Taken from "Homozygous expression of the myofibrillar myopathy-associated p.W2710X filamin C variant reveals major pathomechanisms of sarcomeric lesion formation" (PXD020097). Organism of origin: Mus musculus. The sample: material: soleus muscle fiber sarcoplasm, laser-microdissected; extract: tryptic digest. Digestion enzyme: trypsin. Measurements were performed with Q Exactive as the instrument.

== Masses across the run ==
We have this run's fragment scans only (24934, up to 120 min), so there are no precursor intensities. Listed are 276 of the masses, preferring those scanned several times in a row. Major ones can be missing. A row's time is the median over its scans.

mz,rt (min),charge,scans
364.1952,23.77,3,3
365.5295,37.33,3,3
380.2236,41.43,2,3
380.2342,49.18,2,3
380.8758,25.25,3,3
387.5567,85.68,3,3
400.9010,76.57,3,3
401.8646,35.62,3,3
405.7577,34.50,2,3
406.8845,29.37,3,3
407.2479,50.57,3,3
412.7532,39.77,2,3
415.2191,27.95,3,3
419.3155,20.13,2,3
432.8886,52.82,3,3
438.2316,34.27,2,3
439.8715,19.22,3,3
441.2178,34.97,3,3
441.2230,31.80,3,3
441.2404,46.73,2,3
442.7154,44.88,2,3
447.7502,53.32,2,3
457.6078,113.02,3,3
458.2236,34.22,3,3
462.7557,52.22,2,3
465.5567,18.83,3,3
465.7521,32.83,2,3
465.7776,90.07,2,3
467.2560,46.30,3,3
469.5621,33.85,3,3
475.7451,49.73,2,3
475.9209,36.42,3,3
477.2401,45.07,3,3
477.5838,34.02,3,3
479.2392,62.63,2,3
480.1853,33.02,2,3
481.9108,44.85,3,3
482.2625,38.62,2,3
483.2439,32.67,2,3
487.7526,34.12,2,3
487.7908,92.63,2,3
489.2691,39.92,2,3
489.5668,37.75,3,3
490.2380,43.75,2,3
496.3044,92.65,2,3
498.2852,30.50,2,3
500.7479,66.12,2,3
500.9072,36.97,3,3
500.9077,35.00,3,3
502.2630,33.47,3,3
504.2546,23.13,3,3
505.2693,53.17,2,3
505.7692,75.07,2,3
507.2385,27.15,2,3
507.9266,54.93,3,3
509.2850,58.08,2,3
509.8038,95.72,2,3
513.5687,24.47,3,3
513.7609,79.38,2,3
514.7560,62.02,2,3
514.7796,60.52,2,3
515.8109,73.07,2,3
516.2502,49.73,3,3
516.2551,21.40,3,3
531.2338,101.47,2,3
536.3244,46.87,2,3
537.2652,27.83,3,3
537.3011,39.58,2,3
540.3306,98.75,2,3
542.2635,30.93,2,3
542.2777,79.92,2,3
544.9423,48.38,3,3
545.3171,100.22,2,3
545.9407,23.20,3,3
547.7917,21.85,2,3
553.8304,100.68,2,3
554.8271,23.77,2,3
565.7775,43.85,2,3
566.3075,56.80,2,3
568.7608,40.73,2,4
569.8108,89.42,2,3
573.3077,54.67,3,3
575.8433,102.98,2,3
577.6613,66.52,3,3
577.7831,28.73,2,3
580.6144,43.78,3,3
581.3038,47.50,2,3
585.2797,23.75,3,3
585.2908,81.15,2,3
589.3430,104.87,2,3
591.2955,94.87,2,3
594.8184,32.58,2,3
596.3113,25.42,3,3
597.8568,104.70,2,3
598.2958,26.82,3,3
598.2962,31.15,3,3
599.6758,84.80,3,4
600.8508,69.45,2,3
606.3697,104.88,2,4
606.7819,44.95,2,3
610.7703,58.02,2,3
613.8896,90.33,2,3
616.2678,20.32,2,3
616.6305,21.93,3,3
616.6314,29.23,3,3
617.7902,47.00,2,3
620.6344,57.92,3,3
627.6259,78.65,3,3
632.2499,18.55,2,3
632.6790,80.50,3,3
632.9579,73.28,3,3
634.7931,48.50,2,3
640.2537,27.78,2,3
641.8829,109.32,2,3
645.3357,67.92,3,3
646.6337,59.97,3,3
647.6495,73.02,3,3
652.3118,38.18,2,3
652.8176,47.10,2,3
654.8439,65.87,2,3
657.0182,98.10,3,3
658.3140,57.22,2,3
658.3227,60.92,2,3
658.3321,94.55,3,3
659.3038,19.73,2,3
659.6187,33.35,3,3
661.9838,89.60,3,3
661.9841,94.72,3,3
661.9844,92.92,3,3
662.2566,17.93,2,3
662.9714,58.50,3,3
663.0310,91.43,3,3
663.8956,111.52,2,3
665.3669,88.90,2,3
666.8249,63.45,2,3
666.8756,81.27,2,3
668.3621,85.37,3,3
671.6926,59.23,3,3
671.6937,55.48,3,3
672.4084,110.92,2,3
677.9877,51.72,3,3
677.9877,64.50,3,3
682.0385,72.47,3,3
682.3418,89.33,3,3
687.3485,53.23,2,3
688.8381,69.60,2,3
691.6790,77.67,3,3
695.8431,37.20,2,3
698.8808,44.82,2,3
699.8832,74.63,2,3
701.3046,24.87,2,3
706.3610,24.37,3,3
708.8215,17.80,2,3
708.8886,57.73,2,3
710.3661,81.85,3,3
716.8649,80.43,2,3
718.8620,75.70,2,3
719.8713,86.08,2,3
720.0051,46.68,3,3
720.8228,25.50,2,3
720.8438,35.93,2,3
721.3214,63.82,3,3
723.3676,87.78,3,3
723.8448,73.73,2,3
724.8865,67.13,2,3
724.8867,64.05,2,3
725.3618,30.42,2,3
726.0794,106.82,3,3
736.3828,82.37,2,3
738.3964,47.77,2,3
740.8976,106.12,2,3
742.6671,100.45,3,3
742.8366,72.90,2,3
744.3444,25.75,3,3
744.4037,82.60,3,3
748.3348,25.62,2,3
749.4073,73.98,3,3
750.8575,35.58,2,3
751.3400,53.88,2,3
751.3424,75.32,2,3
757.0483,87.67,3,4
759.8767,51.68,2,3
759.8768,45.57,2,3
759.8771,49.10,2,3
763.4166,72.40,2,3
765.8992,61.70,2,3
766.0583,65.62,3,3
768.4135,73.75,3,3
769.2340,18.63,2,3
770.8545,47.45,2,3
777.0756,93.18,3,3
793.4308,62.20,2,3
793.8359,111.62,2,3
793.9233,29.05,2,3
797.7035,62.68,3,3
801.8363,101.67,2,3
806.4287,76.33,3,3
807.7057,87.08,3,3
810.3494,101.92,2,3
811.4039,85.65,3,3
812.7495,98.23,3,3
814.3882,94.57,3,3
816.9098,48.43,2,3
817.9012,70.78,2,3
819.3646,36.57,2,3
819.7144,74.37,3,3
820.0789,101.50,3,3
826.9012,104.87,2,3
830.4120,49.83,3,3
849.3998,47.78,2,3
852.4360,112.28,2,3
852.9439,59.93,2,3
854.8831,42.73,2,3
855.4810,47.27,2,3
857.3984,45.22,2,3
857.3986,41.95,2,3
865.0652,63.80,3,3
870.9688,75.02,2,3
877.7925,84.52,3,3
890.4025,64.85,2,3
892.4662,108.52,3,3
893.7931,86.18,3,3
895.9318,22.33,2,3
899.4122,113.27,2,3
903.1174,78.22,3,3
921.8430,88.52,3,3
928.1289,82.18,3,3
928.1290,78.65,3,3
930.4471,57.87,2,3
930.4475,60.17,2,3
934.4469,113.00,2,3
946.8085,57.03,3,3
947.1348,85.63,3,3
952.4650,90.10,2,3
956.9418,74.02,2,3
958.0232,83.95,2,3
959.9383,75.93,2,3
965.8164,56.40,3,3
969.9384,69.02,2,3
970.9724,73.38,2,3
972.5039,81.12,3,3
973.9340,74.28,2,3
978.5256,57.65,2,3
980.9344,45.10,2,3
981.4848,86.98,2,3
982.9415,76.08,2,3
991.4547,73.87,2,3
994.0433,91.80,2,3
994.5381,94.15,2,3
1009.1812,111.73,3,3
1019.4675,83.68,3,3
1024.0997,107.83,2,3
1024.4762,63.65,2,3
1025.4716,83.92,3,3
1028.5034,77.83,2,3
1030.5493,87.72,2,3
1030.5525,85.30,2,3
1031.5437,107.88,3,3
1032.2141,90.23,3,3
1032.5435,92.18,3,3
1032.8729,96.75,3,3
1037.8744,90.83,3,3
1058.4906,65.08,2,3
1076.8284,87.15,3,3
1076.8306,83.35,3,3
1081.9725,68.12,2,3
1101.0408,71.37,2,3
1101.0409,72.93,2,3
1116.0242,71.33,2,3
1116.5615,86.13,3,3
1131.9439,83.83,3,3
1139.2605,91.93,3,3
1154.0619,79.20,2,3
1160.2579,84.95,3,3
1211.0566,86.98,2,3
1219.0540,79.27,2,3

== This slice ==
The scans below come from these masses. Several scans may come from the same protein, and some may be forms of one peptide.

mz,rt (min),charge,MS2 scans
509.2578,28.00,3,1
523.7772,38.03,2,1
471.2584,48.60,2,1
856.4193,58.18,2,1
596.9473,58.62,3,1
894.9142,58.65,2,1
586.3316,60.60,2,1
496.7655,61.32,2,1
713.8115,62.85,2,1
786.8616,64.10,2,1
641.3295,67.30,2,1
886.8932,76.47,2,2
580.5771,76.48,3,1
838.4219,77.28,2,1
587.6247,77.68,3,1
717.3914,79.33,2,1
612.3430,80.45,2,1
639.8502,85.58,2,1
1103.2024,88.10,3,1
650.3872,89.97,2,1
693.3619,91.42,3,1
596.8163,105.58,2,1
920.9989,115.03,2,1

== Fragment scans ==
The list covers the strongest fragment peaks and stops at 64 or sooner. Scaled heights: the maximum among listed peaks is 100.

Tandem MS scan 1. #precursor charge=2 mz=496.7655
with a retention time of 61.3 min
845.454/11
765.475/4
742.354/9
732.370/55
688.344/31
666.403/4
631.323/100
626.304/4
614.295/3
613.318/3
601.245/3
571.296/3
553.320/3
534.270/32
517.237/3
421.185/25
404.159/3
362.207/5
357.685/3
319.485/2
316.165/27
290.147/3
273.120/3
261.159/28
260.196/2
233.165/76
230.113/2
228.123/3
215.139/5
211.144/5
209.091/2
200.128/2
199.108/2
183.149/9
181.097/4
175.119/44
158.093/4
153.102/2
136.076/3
First choice: FLTPLMDR
Confidence: 0.99
Alternatives: n/a
Peak annotations: 631.323 y(5), 233.165 a(2), 732.370 y(6), 175.119 y(1), 534.270 y(4), 261.159 b(2), 316.165 y(5)++, 421.185 y(3), 845.454 y(7), 183.149 int PL-CO, 362.207 b(3), 211.144 int PL, 215.139 int LT, 158.093 y(1)-NH3, 181.097 int TP-H2O, 614.295 y(5)-NH3, 290.147 y(2), 613.318 y(5)-H2O, 357.685 y(6)-H2O++, 273.120 y(2)-NH3, 404.159 y(3)-NH3, 199.108 int TP

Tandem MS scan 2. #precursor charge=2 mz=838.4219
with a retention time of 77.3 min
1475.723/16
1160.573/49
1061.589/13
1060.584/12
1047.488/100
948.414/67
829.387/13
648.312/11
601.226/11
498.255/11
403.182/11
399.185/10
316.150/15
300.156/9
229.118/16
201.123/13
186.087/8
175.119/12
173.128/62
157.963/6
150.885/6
First choice: TVSDLIVGNEYYFR
Confidence: 0.98
Alternatives: n/a
Peak annotations: 1047.488 y(8), 948.414 y(7), 173.128 a(2), 1160.573 y(9), 1475.723 y(12), 229.118 int DL, 316.150 int SDL, 201.123 b(2), 175.119 y(1), 403.182 b(4), 648.312 y(4), 498.255 b(5)-H2O

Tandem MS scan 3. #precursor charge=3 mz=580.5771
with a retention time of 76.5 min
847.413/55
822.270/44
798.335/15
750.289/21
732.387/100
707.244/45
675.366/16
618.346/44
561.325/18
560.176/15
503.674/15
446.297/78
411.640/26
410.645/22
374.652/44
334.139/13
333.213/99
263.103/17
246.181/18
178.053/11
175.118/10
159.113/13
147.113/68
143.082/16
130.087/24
First choice: AAFDMFDADGGGDISVK and an aluminium ion in place of three protons (+23.958 Da), position not fixed by the fragments
Confidence: 0.90
Alternatives: n/a
Peak annotations: 732.387 y(8), 333.213 y(3), 446.297 y(4), 147.113 y(1), 847.413 y(9), 707.244 b(6), 618.346 y(6), 822.270 b(7), 130.087 y(1)-NH3, 246.181 y(2), 561.325 y(5), 263.103 int FD, 143.082 b(2), 675.366 y(7), 560.176 b(5), 334.139 int FDA

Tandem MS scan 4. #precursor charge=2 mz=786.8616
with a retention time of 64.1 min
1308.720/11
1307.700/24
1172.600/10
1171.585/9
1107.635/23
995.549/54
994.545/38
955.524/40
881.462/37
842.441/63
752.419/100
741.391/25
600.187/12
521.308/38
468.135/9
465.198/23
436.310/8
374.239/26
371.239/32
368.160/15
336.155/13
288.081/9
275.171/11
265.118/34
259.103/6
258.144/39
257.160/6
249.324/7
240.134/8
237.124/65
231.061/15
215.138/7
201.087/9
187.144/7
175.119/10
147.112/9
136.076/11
First choice: DDGNSEITGYFVQK
Confidence: 0.99
Alternatives: n/a
Peak annotations: 842.441 y(7), 955.524 y(8), 258.144 y(2)-NH3, 521.308 y(4), 374.239 y(3), 741.391 y(6), 368.160 int GYF, 231.061 b(2), 600.187 b(6)-H2O, 275.171 y(2), 136.076 immonium Y, 288.081 b(3), 147.112 y(1), 259.103 int GNS, 257.160 y(2)-H2O

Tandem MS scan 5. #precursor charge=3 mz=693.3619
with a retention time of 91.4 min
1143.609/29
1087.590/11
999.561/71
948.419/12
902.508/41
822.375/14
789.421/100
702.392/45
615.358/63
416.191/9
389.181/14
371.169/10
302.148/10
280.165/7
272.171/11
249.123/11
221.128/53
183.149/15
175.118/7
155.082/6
First choice: TFGGAPGFSLGSPLSSPVFPR
Confidence: 0.99
Alternatives: n/a
Peak annotations: 789.421 y(7), 999.561 y(9), 615.358 y(5), 221.128 a(2), 702.392 y(6), 902.508 y(8), 1143.609 y(11), 389.181 int PGFS, 822.375 b(9), 249.123 b(2), 272.171 y(2), 302.148 int PGF, 416.191 b(5)-H2O, 175.118 y(1), 155.082 int PG

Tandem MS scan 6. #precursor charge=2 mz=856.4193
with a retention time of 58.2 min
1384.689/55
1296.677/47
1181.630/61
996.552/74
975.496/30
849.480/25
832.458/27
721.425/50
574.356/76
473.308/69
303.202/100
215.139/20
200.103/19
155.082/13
First choice: AGAESDGQFQFTGIK(fo)K
Confidence: 0.85
Alternatives: n/a
Peak annotations: 303.202 y(2), 574.356 y(5), 996.552 y(8), 473.308 y(4), 1181.630 y(10), 721.425 y(6), 832.458 y(7)-NH3, 849.480 y(7), 200.103 b(3)

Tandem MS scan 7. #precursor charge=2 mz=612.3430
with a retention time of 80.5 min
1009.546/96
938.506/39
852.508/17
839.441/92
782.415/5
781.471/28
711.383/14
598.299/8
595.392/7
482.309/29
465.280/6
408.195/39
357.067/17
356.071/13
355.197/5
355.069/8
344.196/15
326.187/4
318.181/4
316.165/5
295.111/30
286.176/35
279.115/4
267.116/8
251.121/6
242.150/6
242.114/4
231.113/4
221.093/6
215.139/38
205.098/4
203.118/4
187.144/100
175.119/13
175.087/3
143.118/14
First choice: TIAVGALFFER
Confidence: 0.99
Alternatives: n/a
Peak annotations: 187.144 a(2), 1009.546 y(9), 839.441 y(7), 938.506 y(8), 215.139 b(2), 286.176 b(3), 711.383 y(5), 175.119 y(1), 598.299 y(4), 242.150 int GAL, 782.415 y(6)

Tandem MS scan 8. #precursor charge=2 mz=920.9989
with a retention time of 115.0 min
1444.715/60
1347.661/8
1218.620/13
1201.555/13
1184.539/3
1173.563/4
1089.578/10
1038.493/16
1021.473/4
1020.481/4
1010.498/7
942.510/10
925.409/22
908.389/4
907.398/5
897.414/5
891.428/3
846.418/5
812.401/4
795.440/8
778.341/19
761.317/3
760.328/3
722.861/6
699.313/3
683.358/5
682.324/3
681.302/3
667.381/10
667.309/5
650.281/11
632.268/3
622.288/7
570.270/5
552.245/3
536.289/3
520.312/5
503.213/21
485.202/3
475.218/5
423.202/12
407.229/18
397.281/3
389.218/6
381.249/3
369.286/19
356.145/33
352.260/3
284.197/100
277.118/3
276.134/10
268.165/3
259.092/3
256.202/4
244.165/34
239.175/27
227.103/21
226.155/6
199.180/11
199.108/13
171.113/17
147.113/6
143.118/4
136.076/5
First choice: LGLIPEEFFQFLYPK
Confidence: 0.99
Alternatives: n/a
Peak annotations: 284.197 b(3), 1444.715 y(11), 244.165 y(2), 356.145 int PEE, 503.213 int PEEF, 227.103 int PE, 778.341 int PEEFFQ, 369.286 a(4), 407.229 y(3), 171.113 b(2), 1218.620 y(9), 199.108 int PE-CO, 423.202 int FFQ, 650.281 int PEEFF, 667.381 y(5), 942.510 y(7), 1089.578 y(8), 276.134 int FQ, 1347.661 y(10), 795.440 y(6), 389.218 y(3)-H2O, 722.861 y(11)++, 226.155 y(2)-H2O, 147.113 y(1), 136.076 immonium Y, 520.312 y(4), 570.270 int FFQF, 256.202 a(3), 143.118 a(2), 536.289 int FQFL, 552.245 int EFFQ, 397.281 b(4), 381.249 int GLIP, 259.092 int EE, 277.118 int EF

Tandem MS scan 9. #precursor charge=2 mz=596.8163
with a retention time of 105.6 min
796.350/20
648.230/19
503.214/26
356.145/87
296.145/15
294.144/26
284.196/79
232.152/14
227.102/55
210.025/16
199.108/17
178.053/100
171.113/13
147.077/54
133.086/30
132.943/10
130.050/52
Compared with scan 8, this peptide measures about 648.37 Da lighter. Recurring here: scan 8's b(2) and b(3). Shifted by that mass: scan 8's y(6) to 147.077 (y(1) here), y(7) to 294.144 (y(2) here), y(11) to 796.350 (y(6) here).
First choice: LGLIPEEFFQ
Confidence: 0.99
Alternatives: n/a
Peak annotations: 356.145 int PEE, 284.196 b(3), 147.077 y(1), 130.050 y(1)-NH3, 503.214 int PEEF, 294.144 y(2), 796.350 y(6), 171.113 b(2)

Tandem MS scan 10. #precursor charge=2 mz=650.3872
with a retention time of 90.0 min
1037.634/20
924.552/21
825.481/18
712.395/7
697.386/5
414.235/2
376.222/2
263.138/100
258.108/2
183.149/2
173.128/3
First choice: KVGEALNLVIPF
Confidence: 0.90
Alternatives: n/a
Peak annotations: 263.138 y(2), 924.552 b(9), 1037.634 b(10), 825.481 b(8), 712.395 b(7), 414.235 b(4), 376.222 y(3), 258.108 int GEA

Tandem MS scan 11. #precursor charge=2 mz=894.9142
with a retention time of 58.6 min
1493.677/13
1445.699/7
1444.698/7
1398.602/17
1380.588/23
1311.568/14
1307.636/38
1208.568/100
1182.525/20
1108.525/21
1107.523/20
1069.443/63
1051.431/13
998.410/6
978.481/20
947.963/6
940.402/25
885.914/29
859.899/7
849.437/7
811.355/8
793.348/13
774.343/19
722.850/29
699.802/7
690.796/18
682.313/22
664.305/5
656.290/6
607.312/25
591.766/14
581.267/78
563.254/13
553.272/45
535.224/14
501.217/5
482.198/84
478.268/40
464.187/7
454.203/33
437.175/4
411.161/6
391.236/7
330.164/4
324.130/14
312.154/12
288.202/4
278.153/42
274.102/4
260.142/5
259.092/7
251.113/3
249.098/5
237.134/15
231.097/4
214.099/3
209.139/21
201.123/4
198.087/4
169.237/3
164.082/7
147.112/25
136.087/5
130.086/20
First choice: ASGEHVTEEEIESLMK
Confidence: 0.90
Alternatives: n/a
Peak annotations: 1208.568 y(10), 482.198 b(5), 581.267 b(6), 1069.443 b(10), 553.272 a(6), 278.153 y(2), 478.268 y(4), 1307.636 y(11), 454.203 a(5), 722.850 y(12)++, 885.914 parent-H2O++, 607.312 y(5), 147.112 y(1), 940.402 b(9), 1380.588 b(13)-H2O, 682.313 b(7), 209.139 int HV-CO, 1108.525 y(9) isotope, 130.086 y(1)-NH3, 978.481 y(8), 1182.525 b(11), 1107.523 y(9), 690.796 b(13)-H2O++, 1398.602 b(13), 237.134 int HV, 535.224 b(10)++, 1311.568 b(12), 591.766 b(11)++, 324.130 int GEH, 1051.431 b(10)-H2O, 793.348 b(8)-H2O, 1493.677 b(14)-H2O, 563.254 b(6)-H2O, 312.154 int VTE-H2O, 811.355 b(8), 699.802 b(13)++, 464.187 b(5)-H2O, 391.236 y(3), 1445.699 y(12) isotope, 1444.698 y(12), 259.092 int EE, 849.437 y(7), 656.290 b(12)++, 411.161 int SGEH, 664.305 b(7)-H2O, 501.217 int EEEI, 260.142 y(2)-H2O, 274.102 int SGE, 198.087 b(3)-H2O, 231.097 int TE, 330.164 int VTE, 201.123 int VT

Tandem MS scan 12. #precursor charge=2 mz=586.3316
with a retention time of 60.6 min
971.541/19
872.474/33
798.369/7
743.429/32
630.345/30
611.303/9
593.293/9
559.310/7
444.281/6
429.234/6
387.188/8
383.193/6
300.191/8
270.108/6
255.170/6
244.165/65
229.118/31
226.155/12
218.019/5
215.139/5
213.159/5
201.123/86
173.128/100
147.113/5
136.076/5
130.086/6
First choice: SLVEIADTVPK
Confidence: 0.99
Alternatives: n/a
Peak annotations: 173.128 a(2), 201.123 b(2), 244.165 y(2), 872.474 y(8), 743.429 y(7), 229.118 int VE, 630.345 y(6), 971.541 y(9), 226.155 y(2)-H2O, 387.188 int ADTV, 300.191 b(3), 559.310 y(5), 444.281 y(4), 429.234 b(4), 130.086 y(1)-NH3, 147.113 y(1), 213.159 int LV

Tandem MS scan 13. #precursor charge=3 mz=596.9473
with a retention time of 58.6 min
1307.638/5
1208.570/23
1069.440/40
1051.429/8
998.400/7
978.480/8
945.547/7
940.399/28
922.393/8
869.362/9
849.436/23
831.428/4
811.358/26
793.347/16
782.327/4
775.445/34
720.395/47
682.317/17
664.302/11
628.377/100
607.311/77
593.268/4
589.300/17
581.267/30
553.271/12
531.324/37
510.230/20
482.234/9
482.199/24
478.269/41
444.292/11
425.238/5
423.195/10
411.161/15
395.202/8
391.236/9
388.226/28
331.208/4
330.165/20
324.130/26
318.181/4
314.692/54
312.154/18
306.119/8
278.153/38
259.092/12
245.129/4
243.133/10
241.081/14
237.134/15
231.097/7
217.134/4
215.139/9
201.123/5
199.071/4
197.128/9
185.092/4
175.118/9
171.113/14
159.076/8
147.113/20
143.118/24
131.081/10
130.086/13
Same neutral mass as scan 11, at another charge and at about the same time. The peaks in common include that scan's y(2), y(3), y(4), y(5), y(7), y(8), y(10) and y(11).
First choice: ASGEHVTEEEIESLMK
Confidence: 0.99
Alternatives: n/a
Peak annotations: 607.311 y(5), 720.395 y(6), 478.269 y(4), 1069.440 b(10), 278.153 y(2), 581.267 b(6), 940.399 b(9), 811.358 b(8), 324.130 int GEH, 482.199 b(5), 849.436 y(7), 1208.570 y(10), 330.165 int VTE, 147.113 y(1), 312.154 int VTE-H2O, 589.300 y(5)-H2O, 682.317 b(7), 793.347 b(8)-H2O, 411.161 int SGEH, 237.134 int HV, 241.081 int EE-H2O, 130.086 y(1)-NH3, 553.271 a(6), 259.092 int EE, 664.302 b(7)-H2O, 131.081 a(2), 243.133 int EI, 423.195 int GEHV, 391.236 y(3), 215.139 int EI-CO, 922.393 b(9)-H2O, 159.076 b(2), 1051.429 b(10)-H2O, 978.480 y(8), 306.119 int GEH-H2O, 231.097 int TE, 1307.638 y(11), 201.123 int VT, 831.428 y(7)-H2O

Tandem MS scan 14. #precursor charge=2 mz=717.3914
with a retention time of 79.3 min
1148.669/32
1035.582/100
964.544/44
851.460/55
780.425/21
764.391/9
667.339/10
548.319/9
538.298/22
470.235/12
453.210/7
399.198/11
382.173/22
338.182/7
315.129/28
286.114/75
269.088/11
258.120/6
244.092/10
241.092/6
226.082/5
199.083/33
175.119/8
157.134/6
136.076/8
First choice: (cam)-NNIALALEVTYR
Confidence: 0.40
Alternatives: n/a
Peak annotations: 1035.582 y(9), 286.114 b(2), 851.460 y(7), 964.544 y(8), 1148.669 y(10), 538.298 y(4), 382.173 b(3)-NH3, 780.425 y(6), 470.235 b(4), 269.088 b(2)-NH3, 399.198 b(3), 667.339 y(5), 136.076 immonium Y, 175.119 y(1), 453.210 b(4)-NH3, 338.182 y(2), 258.120 a(2)

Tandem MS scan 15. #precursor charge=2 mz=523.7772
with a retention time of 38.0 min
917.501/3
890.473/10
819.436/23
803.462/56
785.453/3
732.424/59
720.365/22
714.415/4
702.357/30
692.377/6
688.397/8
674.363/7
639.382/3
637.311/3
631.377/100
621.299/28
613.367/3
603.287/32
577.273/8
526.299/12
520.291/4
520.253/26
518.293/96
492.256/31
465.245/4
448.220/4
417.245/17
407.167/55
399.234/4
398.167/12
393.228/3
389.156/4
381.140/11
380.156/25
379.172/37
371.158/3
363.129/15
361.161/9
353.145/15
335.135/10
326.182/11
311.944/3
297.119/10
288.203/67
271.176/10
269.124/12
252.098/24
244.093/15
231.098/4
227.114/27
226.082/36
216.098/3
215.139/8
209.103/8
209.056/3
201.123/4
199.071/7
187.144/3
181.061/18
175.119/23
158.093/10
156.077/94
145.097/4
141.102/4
First choice: ENATLTELR
Confidence: 0.99
Alternatives: n/a
Peak annotations: 631.377 y(5), 518.293 y(4), 288.203 y(2), 732.424 y(6), 803.462 y(7), 226.082 b(2)-H2O, 175.119 y(1), 417.245 y(3), 244.093 b(2), 398.167 b(4)-H2O, 297.119 b(3)-H2O, 271.176 y(2)-NH3, 158.093 y(1)-NH3, 215.139 int TL, 399.234 y(3)-H2O, 231.098 int TE, 714.415 y(6)-H2O, 187.144 int TL-CO, 216.098 a(2), 785.453 y(7)-H2O, 917.501 y(8), 393.228 y(7)-H2O++, 613.367 y(5)-H2O

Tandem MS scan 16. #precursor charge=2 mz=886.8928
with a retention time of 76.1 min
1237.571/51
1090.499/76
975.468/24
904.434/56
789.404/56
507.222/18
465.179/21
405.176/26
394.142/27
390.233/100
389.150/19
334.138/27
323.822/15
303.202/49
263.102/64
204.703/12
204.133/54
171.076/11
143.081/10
First choice: no reliable match

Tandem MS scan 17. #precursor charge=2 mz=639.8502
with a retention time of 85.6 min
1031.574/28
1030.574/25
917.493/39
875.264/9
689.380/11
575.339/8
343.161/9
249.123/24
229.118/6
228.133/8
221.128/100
First choice: TFLDLNLDLSK
Confidence: 0.90
Alternatives: n/a
Peak annotations: 221.128 a(2), 917.493 y(8), 1031.574 y(9) isotope, 1030.574 y(9), 249.123 b(2), 689.380 y(6), 343.161 int DLN, 228.133 int LN, 575.339 y(5), 229.118 int LD

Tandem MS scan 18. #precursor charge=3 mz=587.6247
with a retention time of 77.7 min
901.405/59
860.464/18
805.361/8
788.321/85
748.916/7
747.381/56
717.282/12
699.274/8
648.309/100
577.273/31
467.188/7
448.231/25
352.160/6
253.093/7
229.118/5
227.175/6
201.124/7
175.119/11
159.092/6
First choice: DVHDSYALLVAESWR
Confidence: 0.99
Alternatives: n/a
Peak annotations: 648.309 y(5), 788.321 b(7), 901.405 b(8), 747.381 y(6), 577.273 y(4), 448.231 y(3), 860.464 y(7), 717.282 b(6), 175.119 y(1), 699.274 b(6)-H2O, 253.093 int HD, 467.188 b(4), 159.092 immonium W, 352.160 b(3), 227.175 int LL

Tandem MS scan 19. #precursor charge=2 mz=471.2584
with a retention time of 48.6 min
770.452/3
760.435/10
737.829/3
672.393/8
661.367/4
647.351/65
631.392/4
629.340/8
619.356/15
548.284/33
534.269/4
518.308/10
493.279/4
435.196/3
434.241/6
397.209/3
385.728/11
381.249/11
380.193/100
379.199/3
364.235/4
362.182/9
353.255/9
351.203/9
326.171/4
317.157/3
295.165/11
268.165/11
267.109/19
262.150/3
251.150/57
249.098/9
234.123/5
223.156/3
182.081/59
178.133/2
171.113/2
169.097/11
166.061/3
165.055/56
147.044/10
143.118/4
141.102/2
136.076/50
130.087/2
First choice: AKQGYVIY
Confidence: 0.40
Alternatives: n/a
Peak annotations: 647.351 b(6), 182.081 y(1), 136.076 immonium Y, 548.284 b(5), 619.356 a(6), 295.165 y(2), 760.435 b(7), 629.340 b(6)-H2O

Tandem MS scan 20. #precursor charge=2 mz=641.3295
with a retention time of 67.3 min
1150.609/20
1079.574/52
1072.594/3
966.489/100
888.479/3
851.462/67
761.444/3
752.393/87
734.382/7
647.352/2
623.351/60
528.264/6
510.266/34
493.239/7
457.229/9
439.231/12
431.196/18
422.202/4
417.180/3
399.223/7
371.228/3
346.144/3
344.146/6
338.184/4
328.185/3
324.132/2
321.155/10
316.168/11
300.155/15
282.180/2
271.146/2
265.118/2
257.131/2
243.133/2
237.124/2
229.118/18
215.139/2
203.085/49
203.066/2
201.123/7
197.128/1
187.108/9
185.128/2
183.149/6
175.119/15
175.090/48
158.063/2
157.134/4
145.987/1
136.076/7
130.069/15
First choice: MALDVEIATYR
Confidence: 0.99
Alternatives: n/a
Peak annotations: 966.489 y(8), 752.393 y(6), 851.462 y(7), 623.351 y(5), 1079.574 y(9), 203.085 b(2), 175.090 a(2), 510.266 y(4), 1150.609 y(10), 229.118 int LD, 431.196 b(4), 175.119 y(1), 300.155 int ALD, 439.231 y(3), 316.168 b(3), 321.155 y(2)-NH3, 457.229 int LDVE, 136.076 immonium Y, 493.239 y(4)-NH3, 399.223 int ALDV, 201.123 int LD-CO, 734.382 y(6)-H2O, 344.146 int DVE, 157.134 int AL-CO, 338.184 y(2), 422.202 y(3)-NH3, 328.185 int LDV, 185.128 int AL, 237.124 int TY-CO, 265.118 int TY, 243.133 int EI, 215.139 int EI-CO

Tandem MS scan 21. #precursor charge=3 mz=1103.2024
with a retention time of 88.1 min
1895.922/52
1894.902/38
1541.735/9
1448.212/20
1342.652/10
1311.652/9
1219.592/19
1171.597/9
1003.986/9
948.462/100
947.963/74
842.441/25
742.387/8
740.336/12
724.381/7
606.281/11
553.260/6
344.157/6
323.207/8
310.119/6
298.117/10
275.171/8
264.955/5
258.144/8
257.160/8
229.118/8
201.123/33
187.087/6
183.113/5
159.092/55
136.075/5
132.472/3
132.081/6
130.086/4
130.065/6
First choice: EVWGTNALVEWQPPKDDGNSEITGYFVQK
Confidence: 0.60
Alternatives: n/a
Peak annotations: 948.462 y(17)++ isotope, 947.963 y(17)++, 159.092 immonium W, 1894.902 y(17), 201.123 a(2), 842.441 y(7), 740.336 b(7)-H2O, 1342.652 y(12), 1171.597 y(10), 229.118 b(2), 323.207 int PPK, 257.160 y(2)-H2O, 258.144 y(2)-NH3, 275.171 y(2), 553.260 int PPKDD, 344.157 int GTNA, 136.075 immonium Y, 130.086 y(1)-NH3

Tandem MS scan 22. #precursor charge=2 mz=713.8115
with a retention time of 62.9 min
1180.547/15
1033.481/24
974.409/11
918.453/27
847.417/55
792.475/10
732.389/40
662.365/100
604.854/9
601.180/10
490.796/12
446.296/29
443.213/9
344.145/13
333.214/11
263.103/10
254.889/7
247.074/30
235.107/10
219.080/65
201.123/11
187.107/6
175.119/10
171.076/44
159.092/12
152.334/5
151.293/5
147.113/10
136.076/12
Against scan 3, the neutral mass is about 313.10 Da lighter. Shared peaks include scan 3's y(1), y(3), y(4), y(8) and y(9). Moved by the same mass: that scan's b(5) to 247.074 (b(2) here).
First choice: DMFDADGGGDISVK
Confidence: 0.99
Alternatives: n/a
Peak annotations: 219.080 a(2), 847.417 y(9), 732.389 y(8), 247.074 b(2), 446.296 y(4), 918.453 y(10), 1033.481 y(11), 1180.547 y(12), 201.123 int IS, 333.214 y(3), 235.107 int FD-CO, 147.113 y(1), 263.103 int FD, 187.107 int SV

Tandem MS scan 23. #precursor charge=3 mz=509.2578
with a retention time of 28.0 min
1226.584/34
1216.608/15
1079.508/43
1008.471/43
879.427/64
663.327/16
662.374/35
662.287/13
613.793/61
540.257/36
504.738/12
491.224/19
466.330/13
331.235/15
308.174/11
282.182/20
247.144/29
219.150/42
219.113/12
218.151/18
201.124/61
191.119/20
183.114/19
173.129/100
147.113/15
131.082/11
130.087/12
First choice: VTVFAEGC(cam)HGHLAK
Confidence: 0.99
Alternatives: n/a
Peak annotations: 173.129 a(2), 879.427 y(8), 201.124 b(2), 613.793 y(11)++, 1079.508 y(10), 1008.471 y(9), 219.150 int VF-CO, 540.257 y(10)++, 662.374 y(6), 1226.584 y(11), 247.144 int VF, 282.182 b(3)-H2O, 191.119 int FA-CO, 183.114 b(2)-H2O, 218.151 y(2), 663.327 y(12)++, 147.113 y(1), 331.235 y(3), 504.738 y(9)++, 130.087 y(1)-NH3, 219.113 int FA, 308.174 int GHL

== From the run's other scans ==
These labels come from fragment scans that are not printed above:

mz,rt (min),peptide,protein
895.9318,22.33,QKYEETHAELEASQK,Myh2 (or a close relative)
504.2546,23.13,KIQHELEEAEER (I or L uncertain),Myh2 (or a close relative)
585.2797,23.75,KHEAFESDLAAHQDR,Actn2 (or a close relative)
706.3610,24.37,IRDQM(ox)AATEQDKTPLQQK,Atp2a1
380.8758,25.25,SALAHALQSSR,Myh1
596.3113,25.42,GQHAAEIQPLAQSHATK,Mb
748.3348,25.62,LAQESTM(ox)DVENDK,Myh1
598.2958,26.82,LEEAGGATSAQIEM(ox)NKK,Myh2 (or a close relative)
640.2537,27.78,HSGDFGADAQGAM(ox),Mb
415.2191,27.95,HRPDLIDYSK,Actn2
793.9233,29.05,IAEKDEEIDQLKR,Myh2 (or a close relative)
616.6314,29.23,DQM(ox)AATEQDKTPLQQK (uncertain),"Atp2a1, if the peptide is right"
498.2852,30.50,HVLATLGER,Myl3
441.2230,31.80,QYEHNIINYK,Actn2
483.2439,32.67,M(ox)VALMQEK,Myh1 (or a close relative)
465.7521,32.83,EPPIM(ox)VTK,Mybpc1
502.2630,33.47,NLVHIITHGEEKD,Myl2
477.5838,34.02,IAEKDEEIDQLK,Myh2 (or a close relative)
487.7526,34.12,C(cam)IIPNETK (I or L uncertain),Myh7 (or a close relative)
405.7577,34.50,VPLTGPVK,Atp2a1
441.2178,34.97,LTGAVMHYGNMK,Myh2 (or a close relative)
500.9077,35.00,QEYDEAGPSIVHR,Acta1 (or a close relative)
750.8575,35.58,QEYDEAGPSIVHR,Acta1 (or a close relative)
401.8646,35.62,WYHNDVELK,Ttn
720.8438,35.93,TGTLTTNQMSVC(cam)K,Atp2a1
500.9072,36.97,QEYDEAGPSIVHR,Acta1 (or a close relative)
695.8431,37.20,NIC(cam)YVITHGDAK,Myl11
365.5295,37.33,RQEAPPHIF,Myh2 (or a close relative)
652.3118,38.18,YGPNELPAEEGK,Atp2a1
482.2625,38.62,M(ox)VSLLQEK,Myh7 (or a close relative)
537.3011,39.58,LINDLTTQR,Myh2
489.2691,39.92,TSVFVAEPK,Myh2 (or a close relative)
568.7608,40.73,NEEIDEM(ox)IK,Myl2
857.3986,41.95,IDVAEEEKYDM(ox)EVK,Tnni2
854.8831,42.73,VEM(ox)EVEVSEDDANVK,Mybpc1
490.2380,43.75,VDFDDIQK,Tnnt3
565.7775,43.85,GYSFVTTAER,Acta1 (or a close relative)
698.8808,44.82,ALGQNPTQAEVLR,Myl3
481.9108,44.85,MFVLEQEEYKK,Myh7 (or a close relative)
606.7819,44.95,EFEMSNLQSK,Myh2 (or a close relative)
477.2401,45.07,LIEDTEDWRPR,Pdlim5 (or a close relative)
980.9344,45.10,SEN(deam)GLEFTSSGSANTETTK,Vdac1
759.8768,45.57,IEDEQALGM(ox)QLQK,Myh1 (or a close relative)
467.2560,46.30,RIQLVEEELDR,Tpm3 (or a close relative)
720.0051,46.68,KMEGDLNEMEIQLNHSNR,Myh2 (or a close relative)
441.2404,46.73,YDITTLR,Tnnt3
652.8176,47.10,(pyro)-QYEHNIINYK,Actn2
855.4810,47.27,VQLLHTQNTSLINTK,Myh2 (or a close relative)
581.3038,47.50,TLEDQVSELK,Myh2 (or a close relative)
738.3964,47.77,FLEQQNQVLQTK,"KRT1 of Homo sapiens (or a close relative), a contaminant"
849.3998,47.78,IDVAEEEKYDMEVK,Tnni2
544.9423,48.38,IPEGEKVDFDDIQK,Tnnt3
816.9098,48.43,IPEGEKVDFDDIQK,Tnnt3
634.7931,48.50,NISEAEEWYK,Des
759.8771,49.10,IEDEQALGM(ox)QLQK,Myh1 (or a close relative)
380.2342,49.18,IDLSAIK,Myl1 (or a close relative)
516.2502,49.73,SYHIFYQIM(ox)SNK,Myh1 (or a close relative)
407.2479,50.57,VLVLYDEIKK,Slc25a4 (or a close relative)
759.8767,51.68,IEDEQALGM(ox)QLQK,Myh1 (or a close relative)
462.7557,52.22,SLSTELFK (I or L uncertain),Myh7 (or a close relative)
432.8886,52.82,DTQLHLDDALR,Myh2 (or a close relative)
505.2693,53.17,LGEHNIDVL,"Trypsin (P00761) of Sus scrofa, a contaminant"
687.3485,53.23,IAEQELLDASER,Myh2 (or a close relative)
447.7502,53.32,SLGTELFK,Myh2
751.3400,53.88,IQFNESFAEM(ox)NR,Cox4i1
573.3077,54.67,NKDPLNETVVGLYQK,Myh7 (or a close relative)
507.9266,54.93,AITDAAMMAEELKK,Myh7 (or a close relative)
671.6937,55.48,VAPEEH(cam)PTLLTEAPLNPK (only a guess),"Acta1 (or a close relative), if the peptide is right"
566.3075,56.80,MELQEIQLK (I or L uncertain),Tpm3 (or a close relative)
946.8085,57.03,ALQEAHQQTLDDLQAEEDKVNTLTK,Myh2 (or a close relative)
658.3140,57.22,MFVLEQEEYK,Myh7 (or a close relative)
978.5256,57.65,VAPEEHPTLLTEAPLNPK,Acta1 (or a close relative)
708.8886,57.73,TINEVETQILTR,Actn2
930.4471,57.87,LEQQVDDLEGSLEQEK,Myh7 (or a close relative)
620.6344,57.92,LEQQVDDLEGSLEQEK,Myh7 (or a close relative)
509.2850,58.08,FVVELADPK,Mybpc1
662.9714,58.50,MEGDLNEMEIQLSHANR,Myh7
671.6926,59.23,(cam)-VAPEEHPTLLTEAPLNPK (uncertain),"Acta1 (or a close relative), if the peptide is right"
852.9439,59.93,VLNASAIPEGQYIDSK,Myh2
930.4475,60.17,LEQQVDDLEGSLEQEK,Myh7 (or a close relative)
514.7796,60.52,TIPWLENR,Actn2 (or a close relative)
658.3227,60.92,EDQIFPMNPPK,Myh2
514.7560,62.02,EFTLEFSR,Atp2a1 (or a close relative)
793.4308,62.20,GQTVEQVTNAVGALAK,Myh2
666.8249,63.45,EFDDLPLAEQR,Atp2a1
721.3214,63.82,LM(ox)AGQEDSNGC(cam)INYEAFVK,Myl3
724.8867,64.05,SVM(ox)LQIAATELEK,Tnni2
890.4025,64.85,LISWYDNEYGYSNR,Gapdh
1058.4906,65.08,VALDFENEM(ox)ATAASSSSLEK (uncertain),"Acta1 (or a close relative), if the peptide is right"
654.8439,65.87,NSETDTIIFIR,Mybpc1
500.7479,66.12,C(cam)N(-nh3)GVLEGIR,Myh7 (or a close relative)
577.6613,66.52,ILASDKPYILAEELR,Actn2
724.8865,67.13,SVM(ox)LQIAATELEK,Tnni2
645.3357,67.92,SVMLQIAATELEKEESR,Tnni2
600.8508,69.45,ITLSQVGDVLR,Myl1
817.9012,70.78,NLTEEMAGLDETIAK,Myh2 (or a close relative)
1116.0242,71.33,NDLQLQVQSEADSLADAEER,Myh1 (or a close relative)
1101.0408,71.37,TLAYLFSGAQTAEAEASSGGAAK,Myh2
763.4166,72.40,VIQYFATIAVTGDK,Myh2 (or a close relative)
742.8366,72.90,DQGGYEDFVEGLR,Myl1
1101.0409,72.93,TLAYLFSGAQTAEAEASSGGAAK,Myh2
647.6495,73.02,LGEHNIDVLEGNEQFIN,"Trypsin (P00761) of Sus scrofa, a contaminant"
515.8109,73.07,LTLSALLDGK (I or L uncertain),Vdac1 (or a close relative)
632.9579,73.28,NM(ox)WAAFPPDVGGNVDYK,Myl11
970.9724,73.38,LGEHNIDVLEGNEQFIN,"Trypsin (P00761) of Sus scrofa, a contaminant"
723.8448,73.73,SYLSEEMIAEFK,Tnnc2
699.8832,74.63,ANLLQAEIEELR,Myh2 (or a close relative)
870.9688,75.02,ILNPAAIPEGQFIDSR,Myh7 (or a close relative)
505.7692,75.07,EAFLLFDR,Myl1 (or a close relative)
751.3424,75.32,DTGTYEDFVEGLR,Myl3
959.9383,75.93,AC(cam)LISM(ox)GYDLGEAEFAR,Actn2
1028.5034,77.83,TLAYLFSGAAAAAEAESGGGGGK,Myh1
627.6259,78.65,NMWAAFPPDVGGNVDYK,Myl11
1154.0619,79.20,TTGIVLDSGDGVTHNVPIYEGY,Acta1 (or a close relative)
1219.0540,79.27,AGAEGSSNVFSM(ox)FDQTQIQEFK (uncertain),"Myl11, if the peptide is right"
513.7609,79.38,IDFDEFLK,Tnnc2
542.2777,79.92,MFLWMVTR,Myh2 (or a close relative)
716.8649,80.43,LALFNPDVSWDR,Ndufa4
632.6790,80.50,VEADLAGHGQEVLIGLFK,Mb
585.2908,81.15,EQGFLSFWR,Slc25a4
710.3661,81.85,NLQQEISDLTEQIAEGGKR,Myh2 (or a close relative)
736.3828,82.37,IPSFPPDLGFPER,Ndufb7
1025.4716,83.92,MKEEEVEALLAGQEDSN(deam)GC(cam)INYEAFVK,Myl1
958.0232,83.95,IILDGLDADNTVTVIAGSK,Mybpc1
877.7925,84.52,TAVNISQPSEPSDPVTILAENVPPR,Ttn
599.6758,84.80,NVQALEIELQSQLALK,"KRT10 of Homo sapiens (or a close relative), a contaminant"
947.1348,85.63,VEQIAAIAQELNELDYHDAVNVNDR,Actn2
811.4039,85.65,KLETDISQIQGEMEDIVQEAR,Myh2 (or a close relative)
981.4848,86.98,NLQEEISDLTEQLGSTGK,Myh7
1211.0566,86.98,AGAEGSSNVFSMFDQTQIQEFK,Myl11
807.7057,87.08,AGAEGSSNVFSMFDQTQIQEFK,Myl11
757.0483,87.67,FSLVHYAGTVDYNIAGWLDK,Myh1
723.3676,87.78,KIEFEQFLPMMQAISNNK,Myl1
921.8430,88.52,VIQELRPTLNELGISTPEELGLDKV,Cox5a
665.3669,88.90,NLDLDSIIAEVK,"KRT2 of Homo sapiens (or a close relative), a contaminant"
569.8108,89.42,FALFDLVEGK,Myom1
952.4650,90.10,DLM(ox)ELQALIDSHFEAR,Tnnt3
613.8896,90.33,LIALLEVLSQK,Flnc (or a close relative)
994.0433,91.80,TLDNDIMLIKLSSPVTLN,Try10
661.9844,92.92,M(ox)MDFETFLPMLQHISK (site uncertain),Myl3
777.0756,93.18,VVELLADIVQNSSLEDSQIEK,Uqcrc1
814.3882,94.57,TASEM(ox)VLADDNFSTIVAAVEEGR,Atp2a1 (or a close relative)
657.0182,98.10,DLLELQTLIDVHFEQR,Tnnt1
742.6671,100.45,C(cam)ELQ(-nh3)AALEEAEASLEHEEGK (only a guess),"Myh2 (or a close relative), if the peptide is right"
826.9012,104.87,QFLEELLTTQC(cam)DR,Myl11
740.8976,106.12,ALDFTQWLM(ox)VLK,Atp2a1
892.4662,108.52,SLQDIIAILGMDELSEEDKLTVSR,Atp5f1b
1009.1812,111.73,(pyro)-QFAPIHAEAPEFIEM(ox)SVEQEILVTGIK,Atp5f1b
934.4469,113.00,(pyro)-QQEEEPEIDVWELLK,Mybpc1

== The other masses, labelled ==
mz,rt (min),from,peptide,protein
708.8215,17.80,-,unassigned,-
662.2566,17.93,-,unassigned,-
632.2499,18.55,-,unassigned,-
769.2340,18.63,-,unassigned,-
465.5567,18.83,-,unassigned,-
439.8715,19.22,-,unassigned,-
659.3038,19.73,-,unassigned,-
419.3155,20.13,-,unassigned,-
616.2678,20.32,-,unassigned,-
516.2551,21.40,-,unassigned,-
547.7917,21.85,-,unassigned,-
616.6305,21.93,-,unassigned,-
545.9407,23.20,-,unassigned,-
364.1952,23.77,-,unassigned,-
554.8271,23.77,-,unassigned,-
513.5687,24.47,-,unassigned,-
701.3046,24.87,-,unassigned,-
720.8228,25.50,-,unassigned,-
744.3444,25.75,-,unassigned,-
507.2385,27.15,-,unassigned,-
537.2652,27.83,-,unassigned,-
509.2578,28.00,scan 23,VTVFAEGC(cam)HGHLAK,Etfdh
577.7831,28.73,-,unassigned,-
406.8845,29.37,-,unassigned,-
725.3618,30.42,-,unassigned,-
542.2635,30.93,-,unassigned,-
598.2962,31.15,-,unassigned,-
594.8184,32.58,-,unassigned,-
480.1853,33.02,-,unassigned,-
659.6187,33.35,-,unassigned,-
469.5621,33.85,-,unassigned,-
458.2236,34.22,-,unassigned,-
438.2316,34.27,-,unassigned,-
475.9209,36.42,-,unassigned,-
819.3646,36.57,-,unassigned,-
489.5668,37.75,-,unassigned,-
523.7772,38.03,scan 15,ENATLTELR,Tmod4
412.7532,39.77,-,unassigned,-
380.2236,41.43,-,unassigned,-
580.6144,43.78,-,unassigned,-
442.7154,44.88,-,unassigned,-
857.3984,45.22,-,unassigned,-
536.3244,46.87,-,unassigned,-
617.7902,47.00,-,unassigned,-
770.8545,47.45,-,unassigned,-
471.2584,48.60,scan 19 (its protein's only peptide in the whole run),AKQGYVIY (only a guess),"Rpl15, if the peptide is right (rests on one peptide)"
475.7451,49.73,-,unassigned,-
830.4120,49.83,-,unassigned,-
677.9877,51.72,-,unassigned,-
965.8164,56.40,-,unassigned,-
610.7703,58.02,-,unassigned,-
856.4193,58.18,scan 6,AGAESDGQFQFTGIK(fo)K,Atp5mk
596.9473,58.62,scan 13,ASGEHVTEEEIESLMK,Tnnc2
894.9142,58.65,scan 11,ASGEHVTEEEIESLMK,Tnnc2
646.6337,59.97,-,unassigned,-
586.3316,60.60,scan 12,SLVEIADTVPK,Ipo5 (or a close relative)
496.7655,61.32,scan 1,FLTPLMDR,Mybpc2
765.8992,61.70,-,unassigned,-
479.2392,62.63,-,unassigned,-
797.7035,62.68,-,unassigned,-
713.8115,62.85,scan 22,DMFDADGGGDISVK,Tnnc2
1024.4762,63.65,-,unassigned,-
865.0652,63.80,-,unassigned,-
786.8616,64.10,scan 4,DDGNSEITGYFVQK,Mybpc2
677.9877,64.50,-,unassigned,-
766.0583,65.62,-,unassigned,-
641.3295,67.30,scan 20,MALDVEIATYR,Des
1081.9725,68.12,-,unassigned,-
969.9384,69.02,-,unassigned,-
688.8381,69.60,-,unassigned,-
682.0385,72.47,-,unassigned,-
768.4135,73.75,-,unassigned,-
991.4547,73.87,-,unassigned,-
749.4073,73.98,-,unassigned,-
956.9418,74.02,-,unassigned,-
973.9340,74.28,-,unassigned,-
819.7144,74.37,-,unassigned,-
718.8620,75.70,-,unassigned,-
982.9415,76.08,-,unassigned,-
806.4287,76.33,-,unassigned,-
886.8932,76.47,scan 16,unassigned,-
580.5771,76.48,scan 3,"AAFDMFDADGGGDISVK, carrying an aluminium ion in place of three protons (+23.958 Da) at an undetermined site",Tnnc2
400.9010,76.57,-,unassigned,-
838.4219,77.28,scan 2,TVSDLIVGNEYYFR,Mybpc2
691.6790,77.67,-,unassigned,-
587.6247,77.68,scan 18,DVHDSYALLVAESWR,Synm
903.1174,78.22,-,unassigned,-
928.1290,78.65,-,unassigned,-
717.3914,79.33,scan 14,(cam)-NNIALALEVTYR (only a guess),"Atp5pb, if the peptide is right"
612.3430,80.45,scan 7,TIAVGALFFER,Uqcr10
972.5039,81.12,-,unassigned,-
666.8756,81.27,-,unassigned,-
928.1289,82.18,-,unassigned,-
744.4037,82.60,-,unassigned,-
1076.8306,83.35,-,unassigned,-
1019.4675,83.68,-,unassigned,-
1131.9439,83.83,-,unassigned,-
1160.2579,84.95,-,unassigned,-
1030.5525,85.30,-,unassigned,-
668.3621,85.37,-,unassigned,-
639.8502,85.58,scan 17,TFLDLNLDLSK,Ndufv3
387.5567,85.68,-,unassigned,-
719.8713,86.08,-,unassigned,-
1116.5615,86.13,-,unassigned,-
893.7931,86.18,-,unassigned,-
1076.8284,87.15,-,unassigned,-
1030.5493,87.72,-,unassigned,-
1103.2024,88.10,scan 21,EVWGTNALVEWQPPKDDGNSEITGYFVQK (uncertain),"Mybpc2, if the peptide is right"
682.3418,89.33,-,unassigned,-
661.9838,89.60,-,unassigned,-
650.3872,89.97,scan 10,KVGEALNLVIPF,Mybpc2
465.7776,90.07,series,"probably a PEG-type polymer or detergent, in a series 44.026 Da apart in neutral mass",-
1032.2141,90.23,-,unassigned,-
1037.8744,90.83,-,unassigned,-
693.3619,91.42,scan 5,TFGGAPGFSLGSPLSSPVFPR,Des
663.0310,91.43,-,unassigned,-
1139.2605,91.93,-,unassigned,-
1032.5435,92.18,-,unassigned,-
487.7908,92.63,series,"probably a PEG-type polymer or detergent, in a series 44.026 Da apart in neutral mass",-
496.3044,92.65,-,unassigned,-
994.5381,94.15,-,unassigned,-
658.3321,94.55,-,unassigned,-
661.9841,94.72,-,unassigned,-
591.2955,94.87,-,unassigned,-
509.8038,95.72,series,"probably a PEG-type polymer or detergent, in a series 44.026 Da apart in neutral mass",-
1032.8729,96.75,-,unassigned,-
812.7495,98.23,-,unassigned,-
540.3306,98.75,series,"probably a PEG-type polymer or detergent, in a series 44.026 Da apart in neutral mass",-
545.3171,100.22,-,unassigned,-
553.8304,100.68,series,"probably a PEG-type polymer or detergent, in a series 44.026 Da apart in neutral mass",-
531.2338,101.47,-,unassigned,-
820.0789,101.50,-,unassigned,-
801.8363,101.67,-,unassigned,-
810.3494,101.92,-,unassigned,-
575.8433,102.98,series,"probably a PEG-type polymer or detergent, in a series 44.026 Da apart in neutral mass",-
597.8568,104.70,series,"probably a PEG-type polymer or detergent, in a series 44.026 Da apart in neutral mass",-
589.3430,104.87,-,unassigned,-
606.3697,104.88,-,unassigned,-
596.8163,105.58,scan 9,LGLIPEEFFQ,Atp5pb
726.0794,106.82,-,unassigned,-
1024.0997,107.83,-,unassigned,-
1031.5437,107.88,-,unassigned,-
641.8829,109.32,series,"probably a PEG-type polymer or detergent, in a series 44.026 Da apart in neutral mass",-
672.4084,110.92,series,"probably a PEG-type polymer or detergent, in a series 44.026 Da apart in neutral mass",-
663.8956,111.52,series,"probably a PEG-type polymer or detergent, in a series 44.026 Da apart in neutral mass",-
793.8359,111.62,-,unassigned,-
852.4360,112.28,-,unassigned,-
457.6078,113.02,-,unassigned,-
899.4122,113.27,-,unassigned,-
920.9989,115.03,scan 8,LGLIPEEFFQFLYPK,Atp5pb

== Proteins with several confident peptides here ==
- Scans 1, 2, 4 and 10: 4 peptides of Myosin-binding protein C, fast-type (Mybpc2, Q5XKE0). These scans cover residues 848-859, 953-966, 987-1000 and 1045-1052 of its 1136 residues. Scan 21 may belong here too.
- Scans 3, 11, 13 and 22: 3 peptides of Troponin C, skeletal muscle (Tnnc2, P20801). These scans cover residues 22-38 and 122-137 of its 160 residues.
- Scans 5 and 20: 2 peptides of Desmin (Des, P31001). These scans cover residues 17-37 and 395-405 of its 469 residues.
- Scans 8 and 9: 2 peptides of ATP synthase peripheral stalk subunit b, mitochondrial (Atp5pb, Q9CQQ7). These scans cover residues 56-70 of its 256 residues. Scan 14 may belong here too.